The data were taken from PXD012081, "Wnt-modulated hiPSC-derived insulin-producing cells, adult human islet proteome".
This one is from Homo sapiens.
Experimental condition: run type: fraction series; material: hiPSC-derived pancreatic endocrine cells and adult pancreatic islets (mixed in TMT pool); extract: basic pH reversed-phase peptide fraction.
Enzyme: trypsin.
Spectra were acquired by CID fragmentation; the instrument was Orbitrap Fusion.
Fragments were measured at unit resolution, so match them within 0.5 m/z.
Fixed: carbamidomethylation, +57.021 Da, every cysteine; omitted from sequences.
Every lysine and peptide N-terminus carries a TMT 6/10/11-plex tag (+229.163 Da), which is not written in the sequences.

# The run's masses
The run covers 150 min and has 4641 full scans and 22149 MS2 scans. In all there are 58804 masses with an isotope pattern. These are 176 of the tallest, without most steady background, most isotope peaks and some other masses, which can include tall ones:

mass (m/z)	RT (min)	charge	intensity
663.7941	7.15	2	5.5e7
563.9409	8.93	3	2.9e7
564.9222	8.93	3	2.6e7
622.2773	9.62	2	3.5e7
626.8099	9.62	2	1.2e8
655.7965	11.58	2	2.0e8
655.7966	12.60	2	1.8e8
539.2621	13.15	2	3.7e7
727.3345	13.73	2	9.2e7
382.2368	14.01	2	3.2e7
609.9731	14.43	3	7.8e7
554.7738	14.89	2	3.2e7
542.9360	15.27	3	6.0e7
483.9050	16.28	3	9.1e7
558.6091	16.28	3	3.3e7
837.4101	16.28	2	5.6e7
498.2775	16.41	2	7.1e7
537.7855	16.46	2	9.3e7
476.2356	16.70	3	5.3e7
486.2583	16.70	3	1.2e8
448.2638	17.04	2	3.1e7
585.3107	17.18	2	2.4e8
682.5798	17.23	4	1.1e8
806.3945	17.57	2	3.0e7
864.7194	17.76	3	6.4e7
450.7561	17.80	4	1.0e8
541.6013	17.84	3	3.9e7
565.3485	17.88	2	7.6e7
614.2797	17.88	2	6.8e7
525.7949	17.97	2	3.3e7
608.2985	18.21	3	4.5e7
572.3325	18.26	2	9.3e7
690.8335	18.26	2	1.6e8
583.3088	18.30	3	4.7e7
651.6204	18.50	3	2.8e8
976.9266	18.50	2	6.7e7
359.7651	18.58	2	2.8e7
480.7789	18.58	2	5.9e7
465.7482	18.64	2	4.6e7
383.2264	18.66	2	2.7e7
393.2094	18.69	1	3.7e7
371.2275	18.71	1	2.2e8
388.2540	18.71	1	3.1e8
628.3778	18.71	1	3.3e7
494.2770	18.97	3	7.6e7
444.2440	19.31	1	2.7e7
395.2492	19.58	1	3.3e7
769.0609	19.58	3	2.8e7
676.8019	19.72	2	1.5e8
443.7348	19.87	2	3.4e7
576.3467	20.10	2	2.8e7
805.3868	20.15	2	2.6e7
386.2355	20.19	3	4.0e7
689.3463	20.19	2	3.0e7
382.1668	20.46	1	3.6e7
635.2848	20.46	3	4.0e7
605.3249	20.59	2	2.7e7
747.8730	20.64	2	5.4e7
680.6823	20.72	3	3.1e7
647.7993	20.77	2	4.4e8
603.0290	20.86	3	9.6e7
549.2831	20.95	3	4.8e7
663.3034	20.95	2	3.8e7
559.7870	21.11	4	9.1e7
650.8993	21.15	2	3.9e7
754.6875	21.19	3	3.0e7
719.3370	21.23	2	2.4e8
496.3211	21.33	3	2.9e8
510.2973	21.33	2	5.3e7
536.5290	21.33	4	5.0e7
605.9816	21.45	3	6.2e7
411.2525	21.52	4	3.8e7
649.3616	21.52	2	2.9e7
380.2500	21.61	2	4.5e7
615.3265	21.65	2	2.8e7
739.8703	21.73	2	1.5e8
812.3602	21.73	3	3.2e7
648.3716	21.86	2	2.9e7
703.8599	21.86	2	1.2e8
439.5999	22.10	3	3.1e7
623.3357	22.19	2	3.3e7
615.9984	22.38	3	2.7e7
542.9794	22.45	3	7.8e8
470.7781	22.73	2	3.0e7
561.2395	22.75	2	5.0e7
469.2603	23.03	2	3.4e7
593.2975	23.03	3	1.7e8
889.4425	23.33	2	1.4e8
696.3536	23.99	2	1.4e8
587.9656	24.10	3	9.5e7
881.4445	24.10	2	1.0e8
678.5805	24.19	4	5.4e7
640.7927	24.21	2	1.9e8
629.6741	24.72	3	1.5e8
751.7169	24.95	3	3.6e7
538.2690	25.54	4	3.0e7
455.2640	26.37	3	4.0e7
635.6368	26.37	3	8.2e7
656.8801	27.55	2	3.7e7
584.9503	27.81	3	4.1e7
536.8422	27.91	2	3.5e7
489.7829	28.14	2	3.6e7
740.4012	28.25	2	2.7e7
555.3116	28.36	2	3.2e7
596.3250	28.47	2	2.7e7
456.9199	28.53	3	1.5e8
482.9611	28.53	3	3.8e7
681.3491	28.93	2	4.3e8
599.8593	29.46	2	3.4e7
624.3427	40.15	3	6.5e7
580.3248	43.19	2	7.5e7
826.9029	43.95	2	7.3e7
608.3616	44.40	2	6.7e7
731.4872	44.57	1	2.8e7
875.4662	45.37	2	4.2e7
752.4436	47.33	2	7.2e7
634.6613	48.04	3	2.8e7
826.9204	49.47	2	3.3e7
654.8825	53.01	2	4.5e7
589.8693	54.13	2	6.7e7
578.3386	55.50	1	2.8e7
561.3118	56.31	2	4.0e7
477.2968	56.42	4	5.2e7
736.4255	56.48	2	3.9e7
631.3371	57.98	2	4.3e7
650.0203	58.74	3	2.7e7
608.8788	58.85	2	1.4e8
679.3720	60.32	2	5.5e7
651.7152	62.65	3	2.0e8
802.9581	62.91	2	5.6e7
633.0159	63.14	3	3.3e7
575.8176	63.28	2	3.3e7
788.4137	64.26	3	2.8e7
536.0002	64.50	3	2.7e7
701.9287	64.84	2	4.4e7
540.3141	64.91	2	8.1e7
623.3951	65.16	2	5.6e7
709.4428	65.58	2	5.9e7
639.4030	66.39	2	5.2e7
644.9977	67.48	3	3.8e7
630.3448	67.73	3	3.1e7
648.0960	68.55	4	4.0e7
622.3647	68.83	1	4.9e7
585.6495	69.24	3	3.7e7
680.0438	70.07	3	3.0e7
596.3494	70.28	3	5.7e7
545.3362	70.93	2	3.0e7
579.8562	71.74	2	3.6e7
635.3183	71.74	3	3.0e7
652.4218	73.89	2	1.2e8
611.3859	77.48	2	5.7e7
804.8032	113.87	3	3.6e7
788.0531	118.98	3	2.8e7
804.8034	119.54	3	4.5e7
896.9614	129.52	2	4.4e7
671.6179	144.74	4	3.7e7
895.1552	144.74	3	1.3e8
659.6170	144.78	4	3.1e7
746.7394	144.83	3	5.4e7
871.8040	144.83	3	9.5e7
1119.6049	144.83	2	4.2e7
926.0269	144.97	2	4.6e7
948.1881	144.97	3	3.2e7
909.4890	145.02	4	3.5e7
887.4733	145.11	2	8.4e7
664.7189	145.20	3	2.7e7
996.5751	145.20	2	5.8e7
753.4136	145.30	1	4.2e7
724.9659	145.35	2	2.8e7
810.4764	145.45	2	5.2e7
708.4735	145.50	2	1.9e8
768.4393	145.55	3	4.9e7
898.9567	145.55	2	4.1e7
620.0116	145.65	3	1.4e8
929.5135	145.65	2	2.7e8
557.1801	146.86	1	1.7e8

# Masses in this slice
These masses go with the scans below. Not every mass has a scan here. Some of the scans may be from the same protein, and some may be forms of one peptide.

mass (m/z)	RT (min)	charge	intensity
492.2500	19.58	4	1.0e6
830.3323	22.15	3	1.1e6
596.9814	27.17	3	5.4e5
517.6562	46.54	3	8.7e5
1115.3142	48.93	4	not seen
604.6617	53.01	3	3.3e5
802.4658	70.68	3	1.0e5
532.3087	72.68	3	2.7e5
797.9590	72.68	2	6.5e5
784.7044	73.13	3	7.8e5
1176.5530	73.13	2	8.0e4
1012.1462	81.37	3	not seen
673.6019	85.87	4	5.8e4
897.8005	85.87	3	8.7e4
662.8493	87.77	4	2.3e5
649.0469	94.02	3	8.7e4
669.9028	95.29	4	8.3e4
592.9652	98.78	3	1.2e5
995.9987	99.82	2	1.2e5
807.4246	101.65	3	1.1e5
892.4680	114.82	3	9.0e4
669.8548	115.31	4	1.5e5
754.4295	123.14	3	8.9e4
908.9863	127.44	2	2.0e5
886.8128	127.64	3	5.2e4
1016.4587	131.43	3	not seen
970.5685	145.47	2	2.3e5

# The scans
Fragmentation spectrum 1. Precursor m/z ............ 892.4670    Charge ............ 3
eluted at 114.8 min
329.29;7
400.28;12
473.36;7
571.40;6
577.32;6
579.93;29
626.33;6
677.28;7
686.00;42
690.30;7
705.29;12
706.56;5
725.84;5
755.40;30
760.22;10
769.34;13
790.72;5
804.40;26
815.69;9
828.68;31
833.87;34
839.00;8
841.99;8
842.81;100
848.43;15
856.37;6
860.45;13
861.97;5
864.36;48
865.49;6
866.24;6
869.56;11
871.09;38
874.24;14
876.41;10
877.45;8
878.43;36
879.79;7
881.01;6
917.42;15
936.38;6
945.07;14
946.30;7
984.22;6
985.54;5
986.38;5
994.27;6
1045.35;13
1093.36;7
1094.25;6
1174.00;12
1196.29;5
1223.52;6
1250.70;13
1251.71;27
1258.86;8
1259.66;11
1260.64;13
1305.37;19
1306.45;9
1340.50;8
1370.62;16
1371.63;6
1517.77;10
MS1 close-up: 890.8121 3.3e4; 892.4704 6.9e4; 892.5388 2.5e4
Candidate: VCSEVLQMEPDNVNALKDR
Match probability: 0.99
Peak assignments: b1 at 329.29; y6++ at 473.36; y8++ at 579.93; y10++ at 686.00; b4 at 705.29; y4 at 760.22; b5 at 804.40; y12++ at 815.69; y13-H2O++ at 871.09; y13++ at 879.79; b6 at 917.42; y14++ at 936.38; b7 at 1045.35; y18++ at 1174.00; b9 at 1305.37; b9 iso1 at 1306.45; y10 at 1370.62; y10 iso1 at 1371.63; b11 at 1517.77

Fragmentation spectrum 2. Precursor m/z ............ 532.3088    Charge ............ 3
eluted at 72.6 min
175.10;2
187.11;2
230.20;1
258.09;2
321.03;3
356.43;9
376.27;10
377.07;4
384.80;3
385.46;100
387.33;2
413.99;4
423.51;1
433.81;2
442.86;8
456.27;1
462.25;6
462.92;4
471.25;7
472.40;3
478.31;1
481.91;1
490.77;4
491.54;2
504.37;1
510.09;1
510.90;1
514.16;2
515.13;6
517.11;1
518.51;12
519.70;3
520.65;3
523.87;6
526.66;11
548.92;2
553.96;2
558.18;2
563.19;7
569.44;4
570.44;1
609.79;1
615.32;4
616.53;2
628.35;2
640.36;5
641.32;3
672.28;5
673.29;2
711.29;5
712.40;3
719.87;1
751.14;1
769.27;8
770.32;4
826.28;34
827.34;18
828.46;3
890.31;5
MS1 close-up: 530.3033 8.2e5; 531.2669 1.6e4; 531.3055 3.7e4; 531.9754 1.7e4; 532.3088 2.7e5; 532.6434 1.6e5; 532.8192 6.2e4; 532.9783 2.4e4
Candidate: LLLAADPGGSPAQR
Match probability: 0.99
Peak assignments: b5++ at 356.43; y8-H2O++ at 376.27; y8++ at 385.46; y9++ at 442.86; b7++ at 462.25; y4 at 471.25; b8++ at 490.77; p-H2O+++ at 526.66; b3 at 569.44; b3 iso1 at 570.44; y6 at 615.32; b4 at 640.36; y7 at 672.28; y7 iso1 at 673.29; y8 at 769.27; y8 iso1 at 770.32; b6 at 826.28; b6 iso1 at 827.34

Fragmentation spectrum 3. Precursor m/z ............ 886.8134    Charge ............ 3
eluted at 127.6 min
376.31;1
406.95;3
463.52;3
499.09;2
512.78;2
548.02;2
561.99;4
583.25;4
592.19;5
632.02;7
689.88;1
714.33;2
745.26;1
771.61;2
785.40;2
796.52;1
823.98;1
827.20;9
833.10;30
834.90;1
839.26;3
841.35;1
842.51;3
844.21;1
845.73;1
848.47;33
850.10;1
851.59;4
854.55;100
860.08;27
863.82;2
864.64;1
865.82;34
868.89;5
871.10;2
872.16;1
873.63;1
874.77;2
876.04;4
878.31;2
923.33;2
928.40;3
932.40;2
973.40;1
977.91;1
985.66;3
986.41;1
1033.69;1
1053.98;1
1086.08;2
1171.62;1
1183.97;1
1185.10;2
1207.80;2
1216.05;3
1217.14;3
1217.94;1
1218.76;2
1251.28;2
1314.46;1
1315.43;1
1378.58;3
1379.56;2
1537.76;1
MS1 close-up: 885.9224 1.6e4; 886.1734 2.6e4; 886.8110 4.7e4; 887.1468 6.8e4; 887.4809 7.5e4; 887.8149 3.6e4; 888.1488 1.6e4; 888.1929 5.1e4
Candidate: RKS[Phospho]LVGTPYWM[Oxidation]APELISR
Match probability: 0.85
Not ruled out: RKSLVGT[Phospho]PYWM[Oxidation]APELISR - 0.05
Localization is not certain.
Peak assignments (first sequence): b3-H3PO4++ at 406.95; b4-H3PO4++ at 463.52; b5++ at 561.99; b7-H3PO4++ at 592.19; p-H3PO4+++ at 854.55; b10++ at 863.82; y15-H2O++ at 865.82; b11-H2O++ at 928.40; y11 at 1378.58; y11 iso1 at 1379.56

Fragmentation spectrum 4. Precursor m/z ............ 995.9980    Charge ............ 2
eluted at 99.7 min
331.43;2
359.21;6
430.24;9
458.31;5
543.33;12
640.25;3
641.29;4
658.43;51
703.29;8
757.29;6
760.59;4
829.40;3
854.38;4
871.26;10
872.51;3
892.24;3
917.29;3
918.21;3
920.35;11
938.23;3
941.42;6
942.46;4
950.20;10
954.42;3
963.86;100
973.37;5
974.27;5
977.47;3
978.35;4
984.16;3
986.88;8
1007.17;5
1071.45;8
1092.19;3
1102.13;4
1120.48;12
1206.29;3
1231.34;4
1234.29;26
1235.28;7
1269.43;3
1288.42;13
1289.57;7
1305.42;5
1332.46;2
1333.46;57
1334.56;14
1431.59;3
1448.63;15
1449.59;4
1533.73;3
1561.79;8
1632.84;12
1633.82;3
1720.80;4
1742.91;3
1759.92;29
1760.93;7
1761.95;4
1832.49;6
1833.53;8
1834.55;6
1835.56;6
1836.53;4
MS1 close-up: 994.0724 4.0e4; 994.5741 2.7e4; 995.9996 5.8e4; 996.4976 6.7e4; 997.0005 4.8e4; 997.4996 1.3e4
Candidate: EALCGCSINVPTLDGR
Match probability: 0.75
Not ruled out: EALCGCTVNVPTLDGR - 0.20
More than one peptide fits the precursor and some of the fragments.
Peak assignments (first sequence): b1 at 359.21; b2 at 430.24; b3 at 543.33; y6-H2O at 640.25; y6-NH3 at 641.29; y6 at 658.43; b4 at 703.29; y7 at 757.29; y8-NH3 at 854.38; y8 at 871.26; a6 at 892.24; b6 at 920.35; p-H2O++ at 986.88; y10 at 1071.45; b8 at 1120.48; b9 at 1234.29; b9 iso1 at 1235.28; y12 at 1288.42; y12 iso1 at 1289.57; b10 at 1333.46; b10 iso1 at 1334.56; y13-NH3 at 1431.59; y13 at 1448.63; y13 iso1 at 1449.59; y14 at 1561.79; y15 at 1632.84; y15 iso1 at 1633.82; b14-NH3 at 1742.91; b14 at 1759.92; b14 iso1 at 1760.93

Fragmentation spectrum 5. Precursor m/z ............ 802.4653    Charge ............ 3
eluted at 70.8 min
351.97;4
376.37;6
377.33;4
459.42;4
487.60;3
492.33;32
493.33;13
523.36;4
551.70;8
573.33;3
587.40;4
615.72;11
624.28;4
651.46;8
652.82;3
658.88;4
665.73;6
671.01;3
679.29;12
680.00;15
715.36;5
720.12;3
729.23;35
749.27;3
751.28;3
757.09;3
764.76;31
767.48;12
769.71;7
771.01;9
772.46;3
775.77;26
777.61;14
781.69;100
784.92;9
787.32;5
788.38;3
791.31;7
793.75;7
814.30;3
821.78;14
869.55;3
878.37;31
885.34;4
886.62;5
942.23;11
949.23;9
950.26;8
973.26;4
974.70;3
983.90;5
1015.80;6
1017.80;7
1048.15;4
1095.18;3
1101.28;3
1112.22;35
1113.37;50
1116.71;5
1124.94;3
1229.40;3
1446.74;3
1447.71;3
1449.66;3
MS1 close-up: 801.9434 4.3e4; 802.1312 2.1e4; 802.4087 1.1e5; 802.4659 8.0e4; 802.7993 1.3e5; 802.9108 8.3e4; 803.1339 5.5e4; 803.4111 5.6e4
Candidate: KDSAIQQQVANLQM[Oxidation]K
Match probability: 0.99
Peak assignments: y1 at 376.37; y2 at 523.36; b6++ at 551.70; b1 at 587.40; b7++ at 615.72; y3 at 651.46; y9++ at 652.82; b8++ at 679.29; b9++ at 729.23; b10++ at 764.76; b3-NH3 at 772.46; b11++ at 821.78; y5 at 878.37; b13++ at 942.23; y6 at 949.23; b14++ at 1015.80

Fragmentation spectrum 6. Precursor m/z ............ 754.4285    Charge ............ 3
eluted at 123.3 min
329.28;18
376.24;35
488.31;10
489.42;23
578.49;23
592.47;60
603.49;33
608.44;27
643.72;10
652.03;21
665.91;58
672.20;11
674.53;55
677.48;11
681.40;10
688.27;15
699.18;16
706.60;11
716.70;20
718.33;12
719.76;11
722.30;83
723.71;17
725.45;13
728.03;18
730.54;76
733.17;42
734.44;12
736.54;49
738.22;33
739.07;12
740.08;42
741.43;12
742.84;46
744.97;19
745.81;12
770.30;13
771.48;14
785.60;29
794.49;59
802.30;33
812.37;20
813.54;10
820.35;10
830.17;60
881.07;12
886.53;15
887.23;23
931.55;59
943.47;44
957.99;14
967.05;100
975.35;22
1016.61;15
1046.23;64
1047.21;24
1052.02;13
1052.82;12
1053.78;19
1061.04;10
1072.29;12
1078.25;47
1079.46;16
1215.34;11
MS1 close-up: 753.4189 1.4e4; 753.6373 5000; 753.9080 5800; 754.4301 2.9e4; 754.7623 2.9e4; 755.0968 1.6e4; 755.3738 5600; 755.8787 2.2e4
Candidate: VPATTLYAHFEQANIK
Match probability: 0.99
Peak assignments: b1 at 329.28; y1 at 376.24; y2 at 489.42; b9++ at 592.47; y3 at 603.49; y8++ at 608.44; y9++ at 643.72; b10++ at 665.91; y4 at 674.53; b5-H2O at 681.40; y10++ at 725.45; b11++ at 730.54; b12++ at 794.49; y5 at 802.30; b6 at 812.37; b6 iso1 at 813.54; b13++ at 830.17; b14++ at 887.23; y6 at 931.55; b15++ at 943.47; y15++ at 967.05; b7 at 975.35

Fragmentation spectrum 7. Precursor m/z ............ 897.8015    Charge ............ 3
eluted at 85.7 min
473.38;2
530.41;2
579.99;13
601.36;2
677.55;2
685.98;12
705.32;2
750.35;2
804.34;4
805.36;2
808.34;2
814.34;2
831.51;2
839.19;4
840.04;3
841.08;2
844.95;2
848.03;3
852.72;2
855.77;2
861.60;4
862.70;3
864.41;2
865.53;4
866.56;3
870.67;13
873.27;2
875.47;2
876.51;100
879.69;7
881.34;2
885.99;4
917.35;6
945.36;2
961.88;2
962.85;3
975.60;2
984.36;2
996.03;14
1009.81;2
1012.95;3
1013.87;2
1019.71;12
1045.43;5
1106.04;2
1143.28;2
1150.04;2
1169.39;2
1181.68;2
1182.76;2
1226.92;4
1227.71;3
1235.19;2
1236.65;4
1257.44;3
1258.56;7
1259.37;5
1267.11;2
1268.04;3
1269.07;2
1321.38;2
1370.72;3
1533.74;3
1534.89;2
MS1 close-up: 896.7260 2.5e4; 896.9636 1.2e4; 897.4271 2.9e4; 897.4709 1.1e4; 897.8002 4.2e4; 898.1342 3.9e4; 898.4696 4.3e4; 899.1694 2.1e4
Compared with scan 1, the neutral mass is about 16.00 Da heavier. Recurring here: that scan's b4, b5, b6, b7, y8++, y10 and y10++. Moved by the same mass: that scan's b9 to 1321.38, b11 to 1533.74.
Candidate: VCSEVLQM[Oxidation]EPDNVNALKDR
Match probability: 0.99
Peak assignments: y8++ at 579.99; y10++ at 685.98; b4 at 705.32; b5 at 804.34; b5 iso1 at 805.36; y5-NH3 at 814.34; b6 at 917.35; y6 at 945.36; b7 at 1045.43; b9 at 1321.38; y10 at 1370.72; b11 at 1533.74; b11 iso1 at 1534.89

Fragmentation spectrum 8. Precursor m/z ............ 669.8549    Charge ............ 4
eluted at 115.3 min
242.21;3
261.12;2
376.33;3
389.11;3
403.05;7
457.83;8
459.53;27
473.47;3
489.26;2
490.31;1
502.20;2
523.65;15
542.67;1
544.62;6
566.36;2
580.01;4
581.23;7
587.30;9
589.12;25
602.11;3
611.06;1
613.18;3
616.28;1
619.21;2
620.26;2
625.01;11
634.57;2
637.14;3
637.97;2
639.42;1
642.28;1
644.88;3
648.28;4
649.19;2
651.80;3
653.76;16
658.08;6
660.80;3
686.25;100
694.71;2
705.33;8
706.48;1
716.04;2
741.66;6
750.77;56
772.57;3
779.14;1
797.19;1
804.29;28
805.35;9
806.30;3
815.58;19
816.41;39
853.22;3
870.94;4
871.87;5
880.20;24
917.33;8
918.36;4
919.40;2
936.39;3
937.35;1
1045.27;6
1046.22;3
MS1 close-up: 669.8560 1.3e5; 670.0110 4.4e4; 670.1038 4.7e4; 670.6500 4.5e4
Candidate: VCSEVLQMEPDNVNALKDR as its M+1 isotope
Match probability: 0.99
Peak assignments: y13+++ at 587.30; y14+++ at 625.01; y9++ at 637.14; b9++ at 653.76; y10++ at 686.25; b4 at 705.33; b4 iso1 at 706.48; y11++ at 750.77; b5 at 804.29; b5 iso1 at 805.35; b12++ or y12++ at 816.41; y13++ at 880.20; b6 at 917.33; b6 iso1 at 918.36; y14++ at 936.39

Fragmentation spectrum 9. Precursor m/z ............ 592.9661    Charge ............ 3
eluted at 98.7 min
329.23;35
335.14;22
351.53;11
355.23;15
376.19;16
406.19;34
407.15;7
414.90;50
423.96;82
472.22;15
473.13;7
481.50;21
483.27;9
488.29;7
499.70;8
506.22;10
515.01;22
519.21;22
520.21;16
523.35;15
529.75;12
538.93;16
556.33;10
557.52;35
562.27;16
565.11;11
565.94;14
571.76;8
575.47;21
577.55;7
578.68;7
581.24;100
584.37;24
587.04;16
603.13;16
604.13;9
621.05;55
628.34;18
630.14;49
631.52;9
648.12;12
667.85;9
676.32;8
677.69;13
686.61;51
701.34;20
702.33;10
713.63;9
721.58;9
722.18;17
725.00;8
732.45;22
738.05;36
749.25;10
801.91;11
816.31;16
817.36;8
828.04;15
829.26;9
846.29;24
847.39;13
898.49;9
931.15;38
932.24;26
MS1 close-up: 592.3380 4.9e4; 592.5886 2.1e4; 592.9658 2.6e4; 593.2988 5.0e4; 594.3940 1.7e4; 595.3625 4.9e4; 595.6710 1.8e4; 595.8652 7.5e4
Candidate: VPGFADDPTELACR
Match probability: 0.99
Peak assignments: b1 at 329.23; y2 at 335.14; y3 at 406.19; y3 iso1 at 407.15; y7++ at 423.96; y8++ at 481.50; b3 at 483.27; b8++ at 515.01; y4 at 519.21; y9++ at 538.93; p-H2O+++ at 587.04; b10-H2O++ at 621.05; b10++ or b4 at 630.14; y5 or y11++ at 648.12; y12++ at 676.32; b11++ at 686.61; b5 at 701.34; b5 iso1 at 702.33; y13++ at 725.00; y6 at 749.25; b13++ at 801.91; b6 at 816.31; b6 iso1 at 817.36; y7 at 846.29; y7 iso1 at 847.39

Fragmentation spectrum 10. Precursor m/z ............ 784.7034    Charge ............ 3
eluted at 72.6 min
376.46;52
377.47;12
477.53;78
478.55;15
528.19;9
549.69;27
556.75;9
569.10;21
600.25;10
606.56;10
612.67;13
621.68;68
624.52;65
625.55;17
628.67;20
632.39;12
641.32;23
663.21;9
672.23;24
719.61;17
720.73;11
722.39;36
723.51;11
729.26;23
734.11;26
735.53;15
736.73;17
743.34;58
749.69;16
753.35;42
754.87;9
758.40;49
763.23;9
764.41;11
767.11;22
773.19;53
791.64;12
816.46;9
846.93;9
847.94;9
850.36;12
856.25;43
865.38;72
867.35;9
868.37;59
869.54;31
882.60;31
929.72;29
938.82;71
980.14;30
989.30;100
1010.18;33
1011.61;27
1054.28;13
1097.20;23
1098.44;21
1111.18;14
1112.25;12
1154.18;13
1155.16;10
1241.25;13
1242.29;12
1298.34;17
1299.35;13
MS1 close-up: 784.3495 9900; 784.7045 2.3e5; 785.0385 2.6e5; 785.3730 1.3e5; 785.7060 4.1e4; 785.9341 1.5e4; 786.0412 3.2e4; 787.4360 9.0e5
Candidate: GGGGYTCQSGSGWDEFTK
Match probability: 0.99
Peak assignments: y1 at 376.46; y1 iso1 at 377.47; y2 at 477.53; y2 iso1 at 478.55; b9++ at 549.69; b11++ at 621.68; y3 at 624.52; y3 iso1 at 625.55; y9++ at 628.67; y10++ at 672.23; b6 at 722.39; b6 iso1 at 723.51; b13-H2O++ at 734.11; y4-H2O at 735.53; y4 at 753.35; b14-H2O++ at 791.64; b15-H2O++ at 856.25; y5 at 868.37; y5 iso1 at 869.54; b7 at 882.60; b16++ at 938.82; b17-H2O++ at 980.14; b17++ at 989.30

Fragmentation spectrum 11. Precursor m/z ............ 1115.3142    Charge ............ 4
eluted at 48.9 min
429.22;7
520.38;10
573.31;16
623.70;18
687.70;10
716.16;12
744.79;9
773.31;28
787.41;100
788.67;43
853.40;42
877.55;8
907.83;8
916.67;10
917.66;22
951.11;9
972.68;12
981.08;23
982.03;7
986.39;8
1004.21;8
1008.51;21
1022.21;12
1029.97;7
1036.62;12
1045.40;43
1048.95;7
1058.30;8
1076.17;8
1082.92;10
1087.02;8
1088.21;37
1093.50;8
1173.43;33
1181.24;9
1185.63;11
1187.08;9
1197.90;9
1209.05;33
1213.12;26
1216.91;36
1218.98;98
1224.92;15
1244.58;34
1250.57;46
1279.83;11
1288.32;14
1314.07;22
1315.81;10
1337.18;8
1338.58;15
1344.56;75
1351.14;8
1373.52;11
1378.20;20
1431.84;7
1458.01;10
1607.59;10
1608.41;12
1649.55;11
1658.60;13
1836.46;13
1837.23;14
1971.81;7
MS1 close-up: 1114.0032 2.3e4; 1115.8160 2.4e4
Candidate: no peptide assigned

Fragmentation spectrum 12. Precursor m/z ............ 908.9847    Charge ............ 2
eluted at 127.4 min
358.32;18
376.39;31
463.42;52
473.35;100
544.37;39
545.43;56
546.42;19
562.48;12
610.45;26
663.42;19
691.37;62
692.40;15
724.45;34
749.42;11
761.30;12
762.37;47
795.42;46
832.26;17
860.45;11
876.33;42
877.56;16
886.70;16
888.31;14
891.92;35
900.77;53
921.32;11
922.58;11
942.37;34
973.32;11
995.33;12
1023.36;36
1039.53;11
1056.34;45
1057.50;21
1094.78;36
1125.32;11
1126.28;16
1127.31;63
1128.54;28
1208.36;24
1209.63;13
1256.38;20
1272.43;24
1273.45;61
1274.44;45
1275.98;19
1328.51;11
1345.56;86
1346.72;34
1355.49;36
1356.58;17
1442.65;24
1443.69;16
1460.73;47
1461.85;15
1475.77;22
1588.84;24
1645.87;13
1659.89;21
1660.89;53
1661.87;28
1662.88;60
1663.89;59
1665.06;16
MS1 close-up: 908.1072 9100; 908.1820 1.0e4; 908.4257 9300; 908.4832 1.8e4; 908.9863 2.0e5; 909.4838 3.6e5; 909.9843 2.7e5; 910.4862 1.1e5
Candidate: LSDFGFCAQVSK
Match probability: 0.99
Peak assignments: y1-H2O at 358.32; y1 at 376.39; y2 at 463.42; b3 at 545.43; b3 iso1 at 546.42; y3 at 562.48; b5 at 749.42; y5 at 761.30; p-NH3++ at 900.77; y6 at 921.32; b7 at 1056.34; b7 iso1 at 1057.50; b8 at 1127.31; y9 at 1272.43

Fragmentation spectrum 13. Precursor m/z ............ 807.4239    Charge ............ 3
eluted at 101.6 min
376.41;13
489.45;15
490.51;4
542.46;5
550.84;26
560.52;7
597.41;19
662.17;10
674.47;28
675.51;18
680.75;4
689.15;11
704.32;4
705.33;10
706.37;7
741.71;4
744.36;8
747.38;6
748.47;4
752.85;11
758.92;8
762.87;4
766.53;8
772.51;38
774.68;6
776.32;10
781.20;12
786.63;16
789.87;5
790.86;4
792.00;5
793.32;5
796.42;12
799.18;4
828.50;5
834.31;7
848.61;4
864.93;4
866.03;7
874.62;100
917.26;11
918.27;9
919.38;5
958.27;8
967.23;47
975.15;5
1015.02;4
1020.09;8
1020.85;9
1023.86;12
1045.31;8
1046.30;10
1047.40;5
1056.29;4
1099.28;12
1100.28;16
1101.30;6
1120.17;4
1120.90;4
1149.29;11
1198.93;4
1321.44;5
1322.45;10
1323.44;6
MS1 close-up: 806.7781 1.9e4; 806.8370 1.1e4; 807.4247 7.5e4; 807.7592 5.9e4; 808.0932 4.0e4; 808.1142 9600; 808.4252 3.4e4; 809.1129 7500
Candidate: VCSEVLQM[Oxidation]EPDNVNALK
Match probability: 0.99
Peak assignments: y1 at 376.41; y2 at 489.45; y2 iso1 at 490.51; y3-H2O at 542.46; y3 at 560.52; y4 at 674.47; b4 at 705.33; y11++ at 752.85; b13-H2O++ at 864.93

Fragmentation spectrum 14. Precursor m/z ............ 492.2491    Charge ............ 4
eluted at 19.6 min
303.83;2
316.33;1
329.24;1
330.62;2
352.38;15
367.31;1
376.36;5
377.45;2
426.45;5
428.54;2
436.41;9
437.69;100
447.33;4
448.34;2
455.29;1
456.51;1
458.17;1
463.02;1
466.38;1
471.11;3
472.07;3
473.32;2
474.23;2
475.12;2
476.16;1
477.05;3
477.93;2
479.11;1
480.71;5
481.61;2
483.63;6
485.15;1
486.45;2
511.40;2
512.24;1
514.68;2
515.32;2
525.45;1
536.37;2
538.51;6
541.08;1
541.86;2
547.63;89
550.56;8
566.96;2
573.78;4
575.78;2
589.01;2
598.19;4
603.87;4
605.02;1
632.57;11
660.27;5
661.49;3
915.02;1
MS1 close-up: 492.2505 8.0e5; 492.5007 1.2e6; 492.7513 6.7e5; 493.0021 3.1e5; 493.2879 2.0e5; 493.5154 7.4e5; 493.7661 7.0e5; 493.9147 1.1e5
Candidate: TRTDSTSDGRPAWMR
Match probability: 0.85
Peak assignments: b4++ at 352.38; b10+++ at 436.41; y7++ at 437.69; y3-NH3 at 475.12; b7-H2O++ at 480.71; b8++ at 547.63; y10++ at 589.01; y11++ at 632.57; y5 at 660.27

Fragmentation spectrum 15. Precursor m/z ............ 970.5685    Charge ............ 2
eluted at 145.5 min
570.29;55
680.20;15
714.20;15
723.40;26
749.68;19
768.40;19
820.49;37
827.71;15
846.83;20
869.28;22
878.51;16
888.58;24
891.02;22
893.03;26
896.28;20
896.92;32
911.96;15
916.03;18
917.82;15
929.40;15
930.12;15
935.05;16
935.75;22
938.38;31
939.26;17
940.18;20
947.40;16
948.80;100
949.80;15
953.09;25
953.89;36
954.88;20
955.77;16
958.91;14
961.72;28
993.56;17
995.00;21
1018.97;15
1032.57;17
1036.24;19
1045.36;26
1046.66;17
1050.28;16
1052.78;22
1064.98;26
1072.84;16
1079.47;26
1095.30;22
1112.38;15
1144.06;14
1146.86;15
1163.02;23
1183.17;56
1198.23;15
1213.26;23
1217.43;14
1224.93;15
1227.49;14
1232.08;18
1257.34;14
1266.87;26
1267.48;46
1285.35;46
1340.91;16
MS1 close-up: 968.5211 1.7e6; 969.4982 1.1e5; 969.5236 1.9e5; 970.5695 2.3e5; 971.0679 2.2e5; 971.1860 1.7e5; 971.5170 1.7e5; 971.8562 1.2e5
Candidate: none found

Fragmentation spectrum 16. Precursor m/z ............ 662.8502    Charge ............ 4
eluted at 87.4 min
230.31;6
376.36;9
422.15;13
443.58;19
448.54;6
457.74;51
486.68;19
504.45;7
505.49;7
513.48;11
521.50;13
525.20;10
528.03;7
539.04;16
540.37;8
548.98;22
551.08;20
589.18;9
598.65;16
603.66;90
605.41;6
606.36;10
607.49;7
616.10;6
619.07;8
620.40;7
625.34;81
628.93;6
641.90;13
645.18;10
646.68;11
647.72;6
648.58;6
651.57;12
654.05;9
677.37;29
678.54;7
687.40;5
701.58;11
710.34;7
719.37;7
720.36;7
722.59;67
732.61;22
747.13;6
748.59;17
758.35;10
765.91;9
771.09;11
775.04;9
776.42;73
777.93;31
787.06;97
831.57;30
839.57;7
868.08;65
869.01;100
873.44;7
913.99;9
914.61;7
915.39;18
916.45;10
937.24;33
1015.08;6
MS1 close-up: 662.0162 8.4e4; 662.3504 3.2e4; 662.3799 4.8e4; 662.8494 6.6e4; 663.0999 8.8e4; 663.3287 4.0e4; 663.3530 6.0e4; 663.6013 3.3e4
Candidate: YQVGVHYELTEEEKFYR
Match probability: 0.99
Peak assignments: b6++ at 457.74; y10+++ at 525.20; b7++ at 539.04; y6++ at 551.08; b8++ at 603.66; b3 at 620.40; y12+++ at 625.34; b4 at 677.37; b4 iso1 at 678.54; b10-H2O++ at 701.58; y9++ at 722.59; b5-H2O at 758.35; b11-H2O++ at 765.91; b11++ at 775.04; b5 at 776.42; y10++ at 787.06; b12++ at 839.57; y12++ at 937.24; y14++ at 1015.08

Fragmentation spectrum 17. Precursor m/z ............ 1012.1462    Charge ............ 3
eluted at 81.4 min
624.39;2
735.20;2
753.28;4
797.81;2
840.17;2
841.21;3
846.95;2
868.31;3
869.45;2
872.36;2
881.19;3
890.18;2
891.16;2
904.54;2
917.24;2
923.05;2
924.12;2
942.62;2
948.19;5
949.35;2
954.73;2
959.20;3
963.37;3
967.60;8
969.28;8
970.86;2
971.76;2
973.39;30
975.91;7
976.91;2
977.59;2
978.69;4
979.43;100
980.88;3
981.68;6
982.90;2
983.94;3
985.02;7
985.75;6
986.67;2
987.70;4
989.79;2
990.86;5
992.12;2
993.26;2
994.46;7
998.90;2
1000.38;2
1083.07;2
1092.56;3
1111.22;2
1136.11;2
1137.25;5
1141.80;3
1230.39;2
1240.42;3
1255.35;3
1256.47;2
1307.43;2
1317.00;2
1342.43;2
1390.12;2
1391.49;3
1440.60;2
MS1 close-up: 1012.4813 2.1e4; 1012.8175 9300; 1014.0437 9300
Candidate: ASS[Phospho]KGGGGYTCQSGSGWDEFTK
Match probability: 0.40
Not ruled out: AS[Phospho]SKGGGGYTCQSGSGWDEFTK - 0.35; ASSKGGGGYT[Phospho]CQSGSGWDEFTK - 0.15
Localization is not certain.
Peak assignments (first sequence): y4 at 753.28; b13-H3PO4++ at 841.21; y5 at 868.31; y5 iso1 at 869.45; y15-H2O++ at 967.60; b5 at 969.28; p-H3PO4+++ at 979.43; b16++ at 990.86; b18-H3PO4++ at 1092.56; y19++ at 1240.42; y9 at 1255.35; y9 iso1 at 1256.47; y10 at 1342.43

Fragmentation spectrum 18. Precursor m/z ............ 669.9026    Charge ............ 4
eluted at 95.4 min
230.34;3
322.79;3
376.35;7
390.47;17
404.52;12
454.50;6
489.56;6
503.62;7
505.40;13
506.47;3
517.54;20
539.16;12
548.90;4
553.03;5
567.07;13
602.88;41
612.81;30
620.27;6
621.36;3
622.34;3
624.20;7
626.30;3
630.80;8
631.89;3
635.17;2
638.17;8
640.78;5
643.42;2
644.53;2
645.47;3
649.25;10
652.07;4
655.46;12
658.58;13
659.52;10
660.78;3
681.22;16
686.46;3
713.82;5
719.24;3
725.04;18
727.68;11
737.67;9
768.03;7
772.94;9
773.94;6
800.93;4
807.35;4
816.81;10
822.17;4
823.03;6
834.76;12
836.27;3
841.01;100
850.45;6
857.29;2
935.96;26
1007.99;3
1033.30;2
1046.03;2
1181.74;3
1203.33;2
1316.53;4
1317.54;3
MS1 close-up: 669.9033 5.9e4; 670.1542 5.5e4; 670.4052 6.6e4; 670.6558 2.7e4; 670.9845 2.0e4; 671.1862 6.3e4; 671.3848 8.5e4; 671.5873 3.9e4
Candidate: KGYPEVALHFVKDEK
Match probability: 0.99
Peak assignments: b2++ at 322.79; y1 at 376.35; b3++ at 404.52; y2 at 505.40; y2 iso1 at 506.47; b5++ at 517.54; y5++ at 539.16; b6++ at 567.07; y6++ at 612.81; y3 at 620.27; y3 iso1 at 621.36; b2 at 644.53; y7++ at 681.22; b13+++ at 725.04; b9++ at 727.68; y8++ at 737.67; y9++ at 772.94; b10++ at 800.93; b11++ at 850.45; y12++ at 935.96

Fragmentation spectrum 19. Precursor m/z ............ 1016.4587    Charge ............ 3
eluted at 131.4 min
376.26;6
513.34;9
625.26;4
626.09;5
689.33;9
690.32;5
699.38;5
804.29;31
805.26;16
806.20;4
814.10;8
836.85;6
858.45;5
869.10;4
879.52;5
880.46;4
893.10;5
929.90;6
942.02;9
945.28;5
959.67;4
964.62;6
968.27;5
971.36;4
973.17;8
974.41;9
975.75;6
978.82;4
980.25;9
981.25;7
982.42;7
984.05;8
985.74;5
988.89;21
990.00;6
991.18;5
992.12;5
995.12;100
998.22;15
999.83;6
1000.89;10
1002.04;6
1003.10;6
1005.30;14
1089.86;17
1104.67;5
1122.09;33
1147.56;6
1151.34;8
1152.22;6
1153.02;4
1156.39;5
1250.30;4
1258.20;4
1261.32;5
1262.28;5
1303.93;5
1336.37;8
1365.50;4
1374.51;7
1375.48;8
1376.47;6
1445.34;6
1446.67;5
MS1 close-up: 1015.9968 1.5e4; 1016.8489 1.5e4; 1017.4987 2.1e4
Candidate: DCAIDPTCVLCM[Oxidation]DCFQ[Deamidated]DSVHK as its M+1 isotope
Match probability: 0.80
Not ruled out: DCAIDPTCVLCM[Oxidation]DCFQDSVHK as its M+2 isotope - 0.10
A deamidated peptide is hard to tell from a heavier isotope of the unmodified one.
Peak assignments (first sequence): y1 at 376.26; y2 at 513.34; b4 at 689.33; b4 iso1 at 690.32; y4 at 699.38; b5 at 804.29; b5 iso1 at 805.26; y11++ at 836.85; a7 at 974.41; b14++ at 978.82; y16++ at 1122.09; y9 at 1365.50

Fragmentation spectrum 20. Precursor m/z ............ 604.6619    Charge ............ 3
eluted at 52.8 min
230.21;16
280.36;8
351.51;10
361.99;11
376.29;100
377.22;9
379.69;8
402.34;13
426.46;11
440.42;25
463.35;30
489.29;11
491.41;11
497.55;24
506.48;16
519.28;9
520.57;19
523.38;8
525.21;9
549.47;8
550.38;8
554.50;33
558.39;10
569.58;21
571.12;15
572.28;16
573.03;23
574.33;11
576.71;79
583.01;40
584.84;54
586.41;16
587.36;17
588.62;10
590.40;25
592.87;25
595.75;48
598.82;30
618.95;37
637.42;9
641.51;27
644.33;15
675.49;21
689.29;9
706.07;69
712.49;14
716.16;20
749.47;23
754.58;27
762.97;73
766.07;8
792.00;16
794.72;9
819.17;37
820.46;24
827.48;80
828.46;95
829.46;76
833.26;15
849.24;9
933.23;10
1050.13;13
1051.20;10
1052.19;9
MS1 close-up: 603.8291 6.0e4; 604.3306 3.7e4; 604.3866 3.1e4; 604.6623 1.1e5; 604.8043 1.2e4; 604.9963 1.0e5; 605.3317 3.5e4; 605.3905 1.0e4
Candidate: RWEYENELSK
Match probability: 0.99
Peak assignments: b3++ at 351.51; y1 at 376.29; y1 iso1 at 377.22; y2 at 463.35; b5++ at 497.55; b6++ at 554.50; y3-H2O at 558.39; b2 at 572.28; y3 at 576.71; p-H2O+++ at 598.82; b7++ at 618.95; b8++ at 675.49

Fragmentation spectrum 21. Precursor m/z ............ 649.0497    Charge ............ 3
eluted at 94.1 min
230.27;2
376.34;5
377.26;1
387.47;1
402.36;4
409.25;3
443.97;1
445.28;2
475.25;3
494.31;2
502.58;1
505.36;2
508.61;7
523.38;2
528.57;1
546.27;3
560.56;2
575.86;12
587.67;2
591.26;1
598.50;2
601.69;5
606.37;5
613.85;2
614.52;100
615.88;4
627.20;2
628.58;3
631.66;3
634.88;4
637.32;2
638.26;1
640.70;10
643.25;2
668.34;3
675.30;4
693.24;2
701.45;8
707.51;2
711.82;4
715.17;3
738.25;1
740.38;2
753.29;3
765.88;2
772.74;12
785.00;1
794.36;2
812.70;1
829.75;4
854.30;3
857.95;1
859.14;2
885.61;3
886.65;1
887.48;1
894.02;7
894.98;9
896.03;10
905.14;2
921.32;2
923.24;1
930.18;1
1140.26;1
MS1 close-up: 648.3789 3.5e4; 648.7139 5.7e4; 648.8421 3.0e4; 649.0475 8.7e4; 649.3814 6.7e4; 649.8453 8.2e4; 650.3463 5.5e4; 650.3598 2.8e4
Candidate: SVKLEWVQDNIR
Match probability: 0.90
Peak assignments: y3 at 402.36; b6++ at 601.69; b8++ at 715.17; b9++ at 772.74; b10++ at 829.75

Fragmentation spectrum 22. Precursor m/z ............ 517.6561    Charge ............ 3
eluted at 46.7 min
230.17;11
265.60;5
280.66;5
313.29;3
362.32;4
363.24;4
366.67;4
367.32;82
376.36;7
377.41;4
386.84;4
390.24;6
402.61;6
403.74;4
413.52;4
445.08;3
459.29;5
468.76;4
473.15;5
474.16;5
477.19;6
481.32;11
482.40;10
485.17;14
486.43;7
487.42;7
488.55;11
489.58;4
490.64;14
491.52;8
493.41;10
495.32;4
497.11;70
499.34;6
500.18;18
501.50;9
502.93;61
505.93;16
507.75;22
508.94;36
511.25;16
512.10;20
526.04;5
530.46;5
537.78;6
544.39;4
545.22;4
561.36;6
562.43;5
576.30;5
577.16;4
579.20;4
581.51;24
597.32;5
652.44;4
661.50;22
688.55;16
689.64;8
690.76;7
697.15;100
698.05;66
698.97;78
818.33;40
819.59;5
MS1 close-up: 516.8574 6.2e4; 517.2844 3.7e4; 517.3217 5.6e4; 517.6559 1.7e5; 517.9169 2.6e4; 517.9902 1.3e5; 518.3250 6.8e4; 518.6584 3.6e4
Candidate: CSLIDKK
Match probability: 0.60
Peak assignments: y2++ at 367.32; y1 at 376.36; b1 at 390.24; b2 at 477.19; y4++ at 481.32; y6++ at 581.51; b5 at 818.33

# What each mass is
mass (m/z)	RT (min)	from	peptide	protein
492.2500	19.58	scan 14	TRTDSTSDGRPAWMR	DYNC1H1
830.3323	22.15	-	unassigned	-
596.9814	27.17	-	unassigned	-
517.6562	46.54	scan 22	CSLIDKK (uncertain)	ALCAM, if the peptide is right
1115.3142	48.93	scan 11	unassigned	-
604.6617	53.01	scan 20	RWEYENELSK	DSP
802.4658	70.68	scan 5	KDSAIQQQVANLQM[Oxidation]K	DYNC1H1
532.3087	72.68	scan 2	LLLAADPGGSPAQR	ATAT1
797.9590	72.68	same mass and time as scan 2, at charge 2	LLLAADPGGSPAQR	ATAT1
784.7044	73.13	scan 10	GGGGYTCQSGSGWDEFTK	DSP
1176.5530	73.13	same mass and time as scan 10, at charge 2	GGGGYTCQSGSGWDEFTK	DSP
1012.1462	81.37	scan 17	ASS[Phospho]KGGGGYTCQSGSGWDEFTK (site uncertain)	DSP
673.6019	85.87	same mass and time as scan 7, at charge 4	VCSEVLQM[Oxidation]EPDNVNALKDR	DNAJC3
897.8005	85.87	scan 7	VCSEVLQM[Oxidation]EPDNVNALKDR	DNAJC3
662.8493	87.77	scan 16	YQVGVHYELTEEEKFYR	DYNC1H1
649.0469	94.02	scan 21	SVKLEWVQDNIR	PRPF6
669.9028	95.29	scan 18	KGYPEVALHFVKDEK	COPA
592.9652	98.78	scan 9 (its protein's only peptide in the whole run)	VPGFADDPTELACR	PTGFRN (rests on one peptide)
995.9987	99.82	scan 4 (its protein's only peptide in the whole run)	EALCGCSINVPTLDGR (uncertain)	DNAJB4, if the peptide is right (rests on one peptide)
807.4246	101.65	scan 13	VCSEVLQM[Oxidation]EPDNVNALK	DNAJC3
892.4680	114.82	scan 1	VCSEVLQMEPDNVNALKDR	DNAJC3
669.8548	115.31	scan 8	VCSEVLQMEPDNVNALKDR as its M+1 isotope	DNAJC3
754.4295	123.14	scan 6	VPATTLYAHFEQANIK	NUP54
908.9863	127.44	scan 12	LSDFGFCAQVSK	PAK4 (or a close relative)
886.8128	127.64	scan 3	RKS[Phospho]LVGTPYWM[Oxidation]APELISR (site uncertain)	PAK4
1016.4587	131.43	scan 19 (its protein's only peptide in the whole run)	DCAIDPTCVLCM[Oxidation]DCFQ[Deamidated]DSVHK as its M+1 isotope (uncertain)	UBR1 (rests on one peptide)
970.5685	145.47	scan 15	unassigned	-

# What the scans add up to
- Scans 1, 7, 8 and 13: 2 peptides of DnaJ homolog subfamily C member 3 (DNAJC3, Q13217). These scans cover residues 328-346 of its 504 residues.
- Scans 3 and 12: 2 peptides of Serine/threonine-protein kinase PAK 4 (PAK4, O96013). These scans cover residues 456-467 and 472-489 of its 591 residues. 1 of the peptides could also come from a close relative.
- Scans 5, 14 and 16: 3 peptides of Cytoplasmic dynein 1 heavy chain 1 (DYNC1H1, Q14204). These scans cover residues 1004-1020, 1228-1242 and 4364-4378 of its 4646 residues.
- Scans 10, 17 and 20: 3 peptides of Desmoplakin (DSP, P15924). These scans cover residues 164-185 and 1341-1350 of its 2871 residues.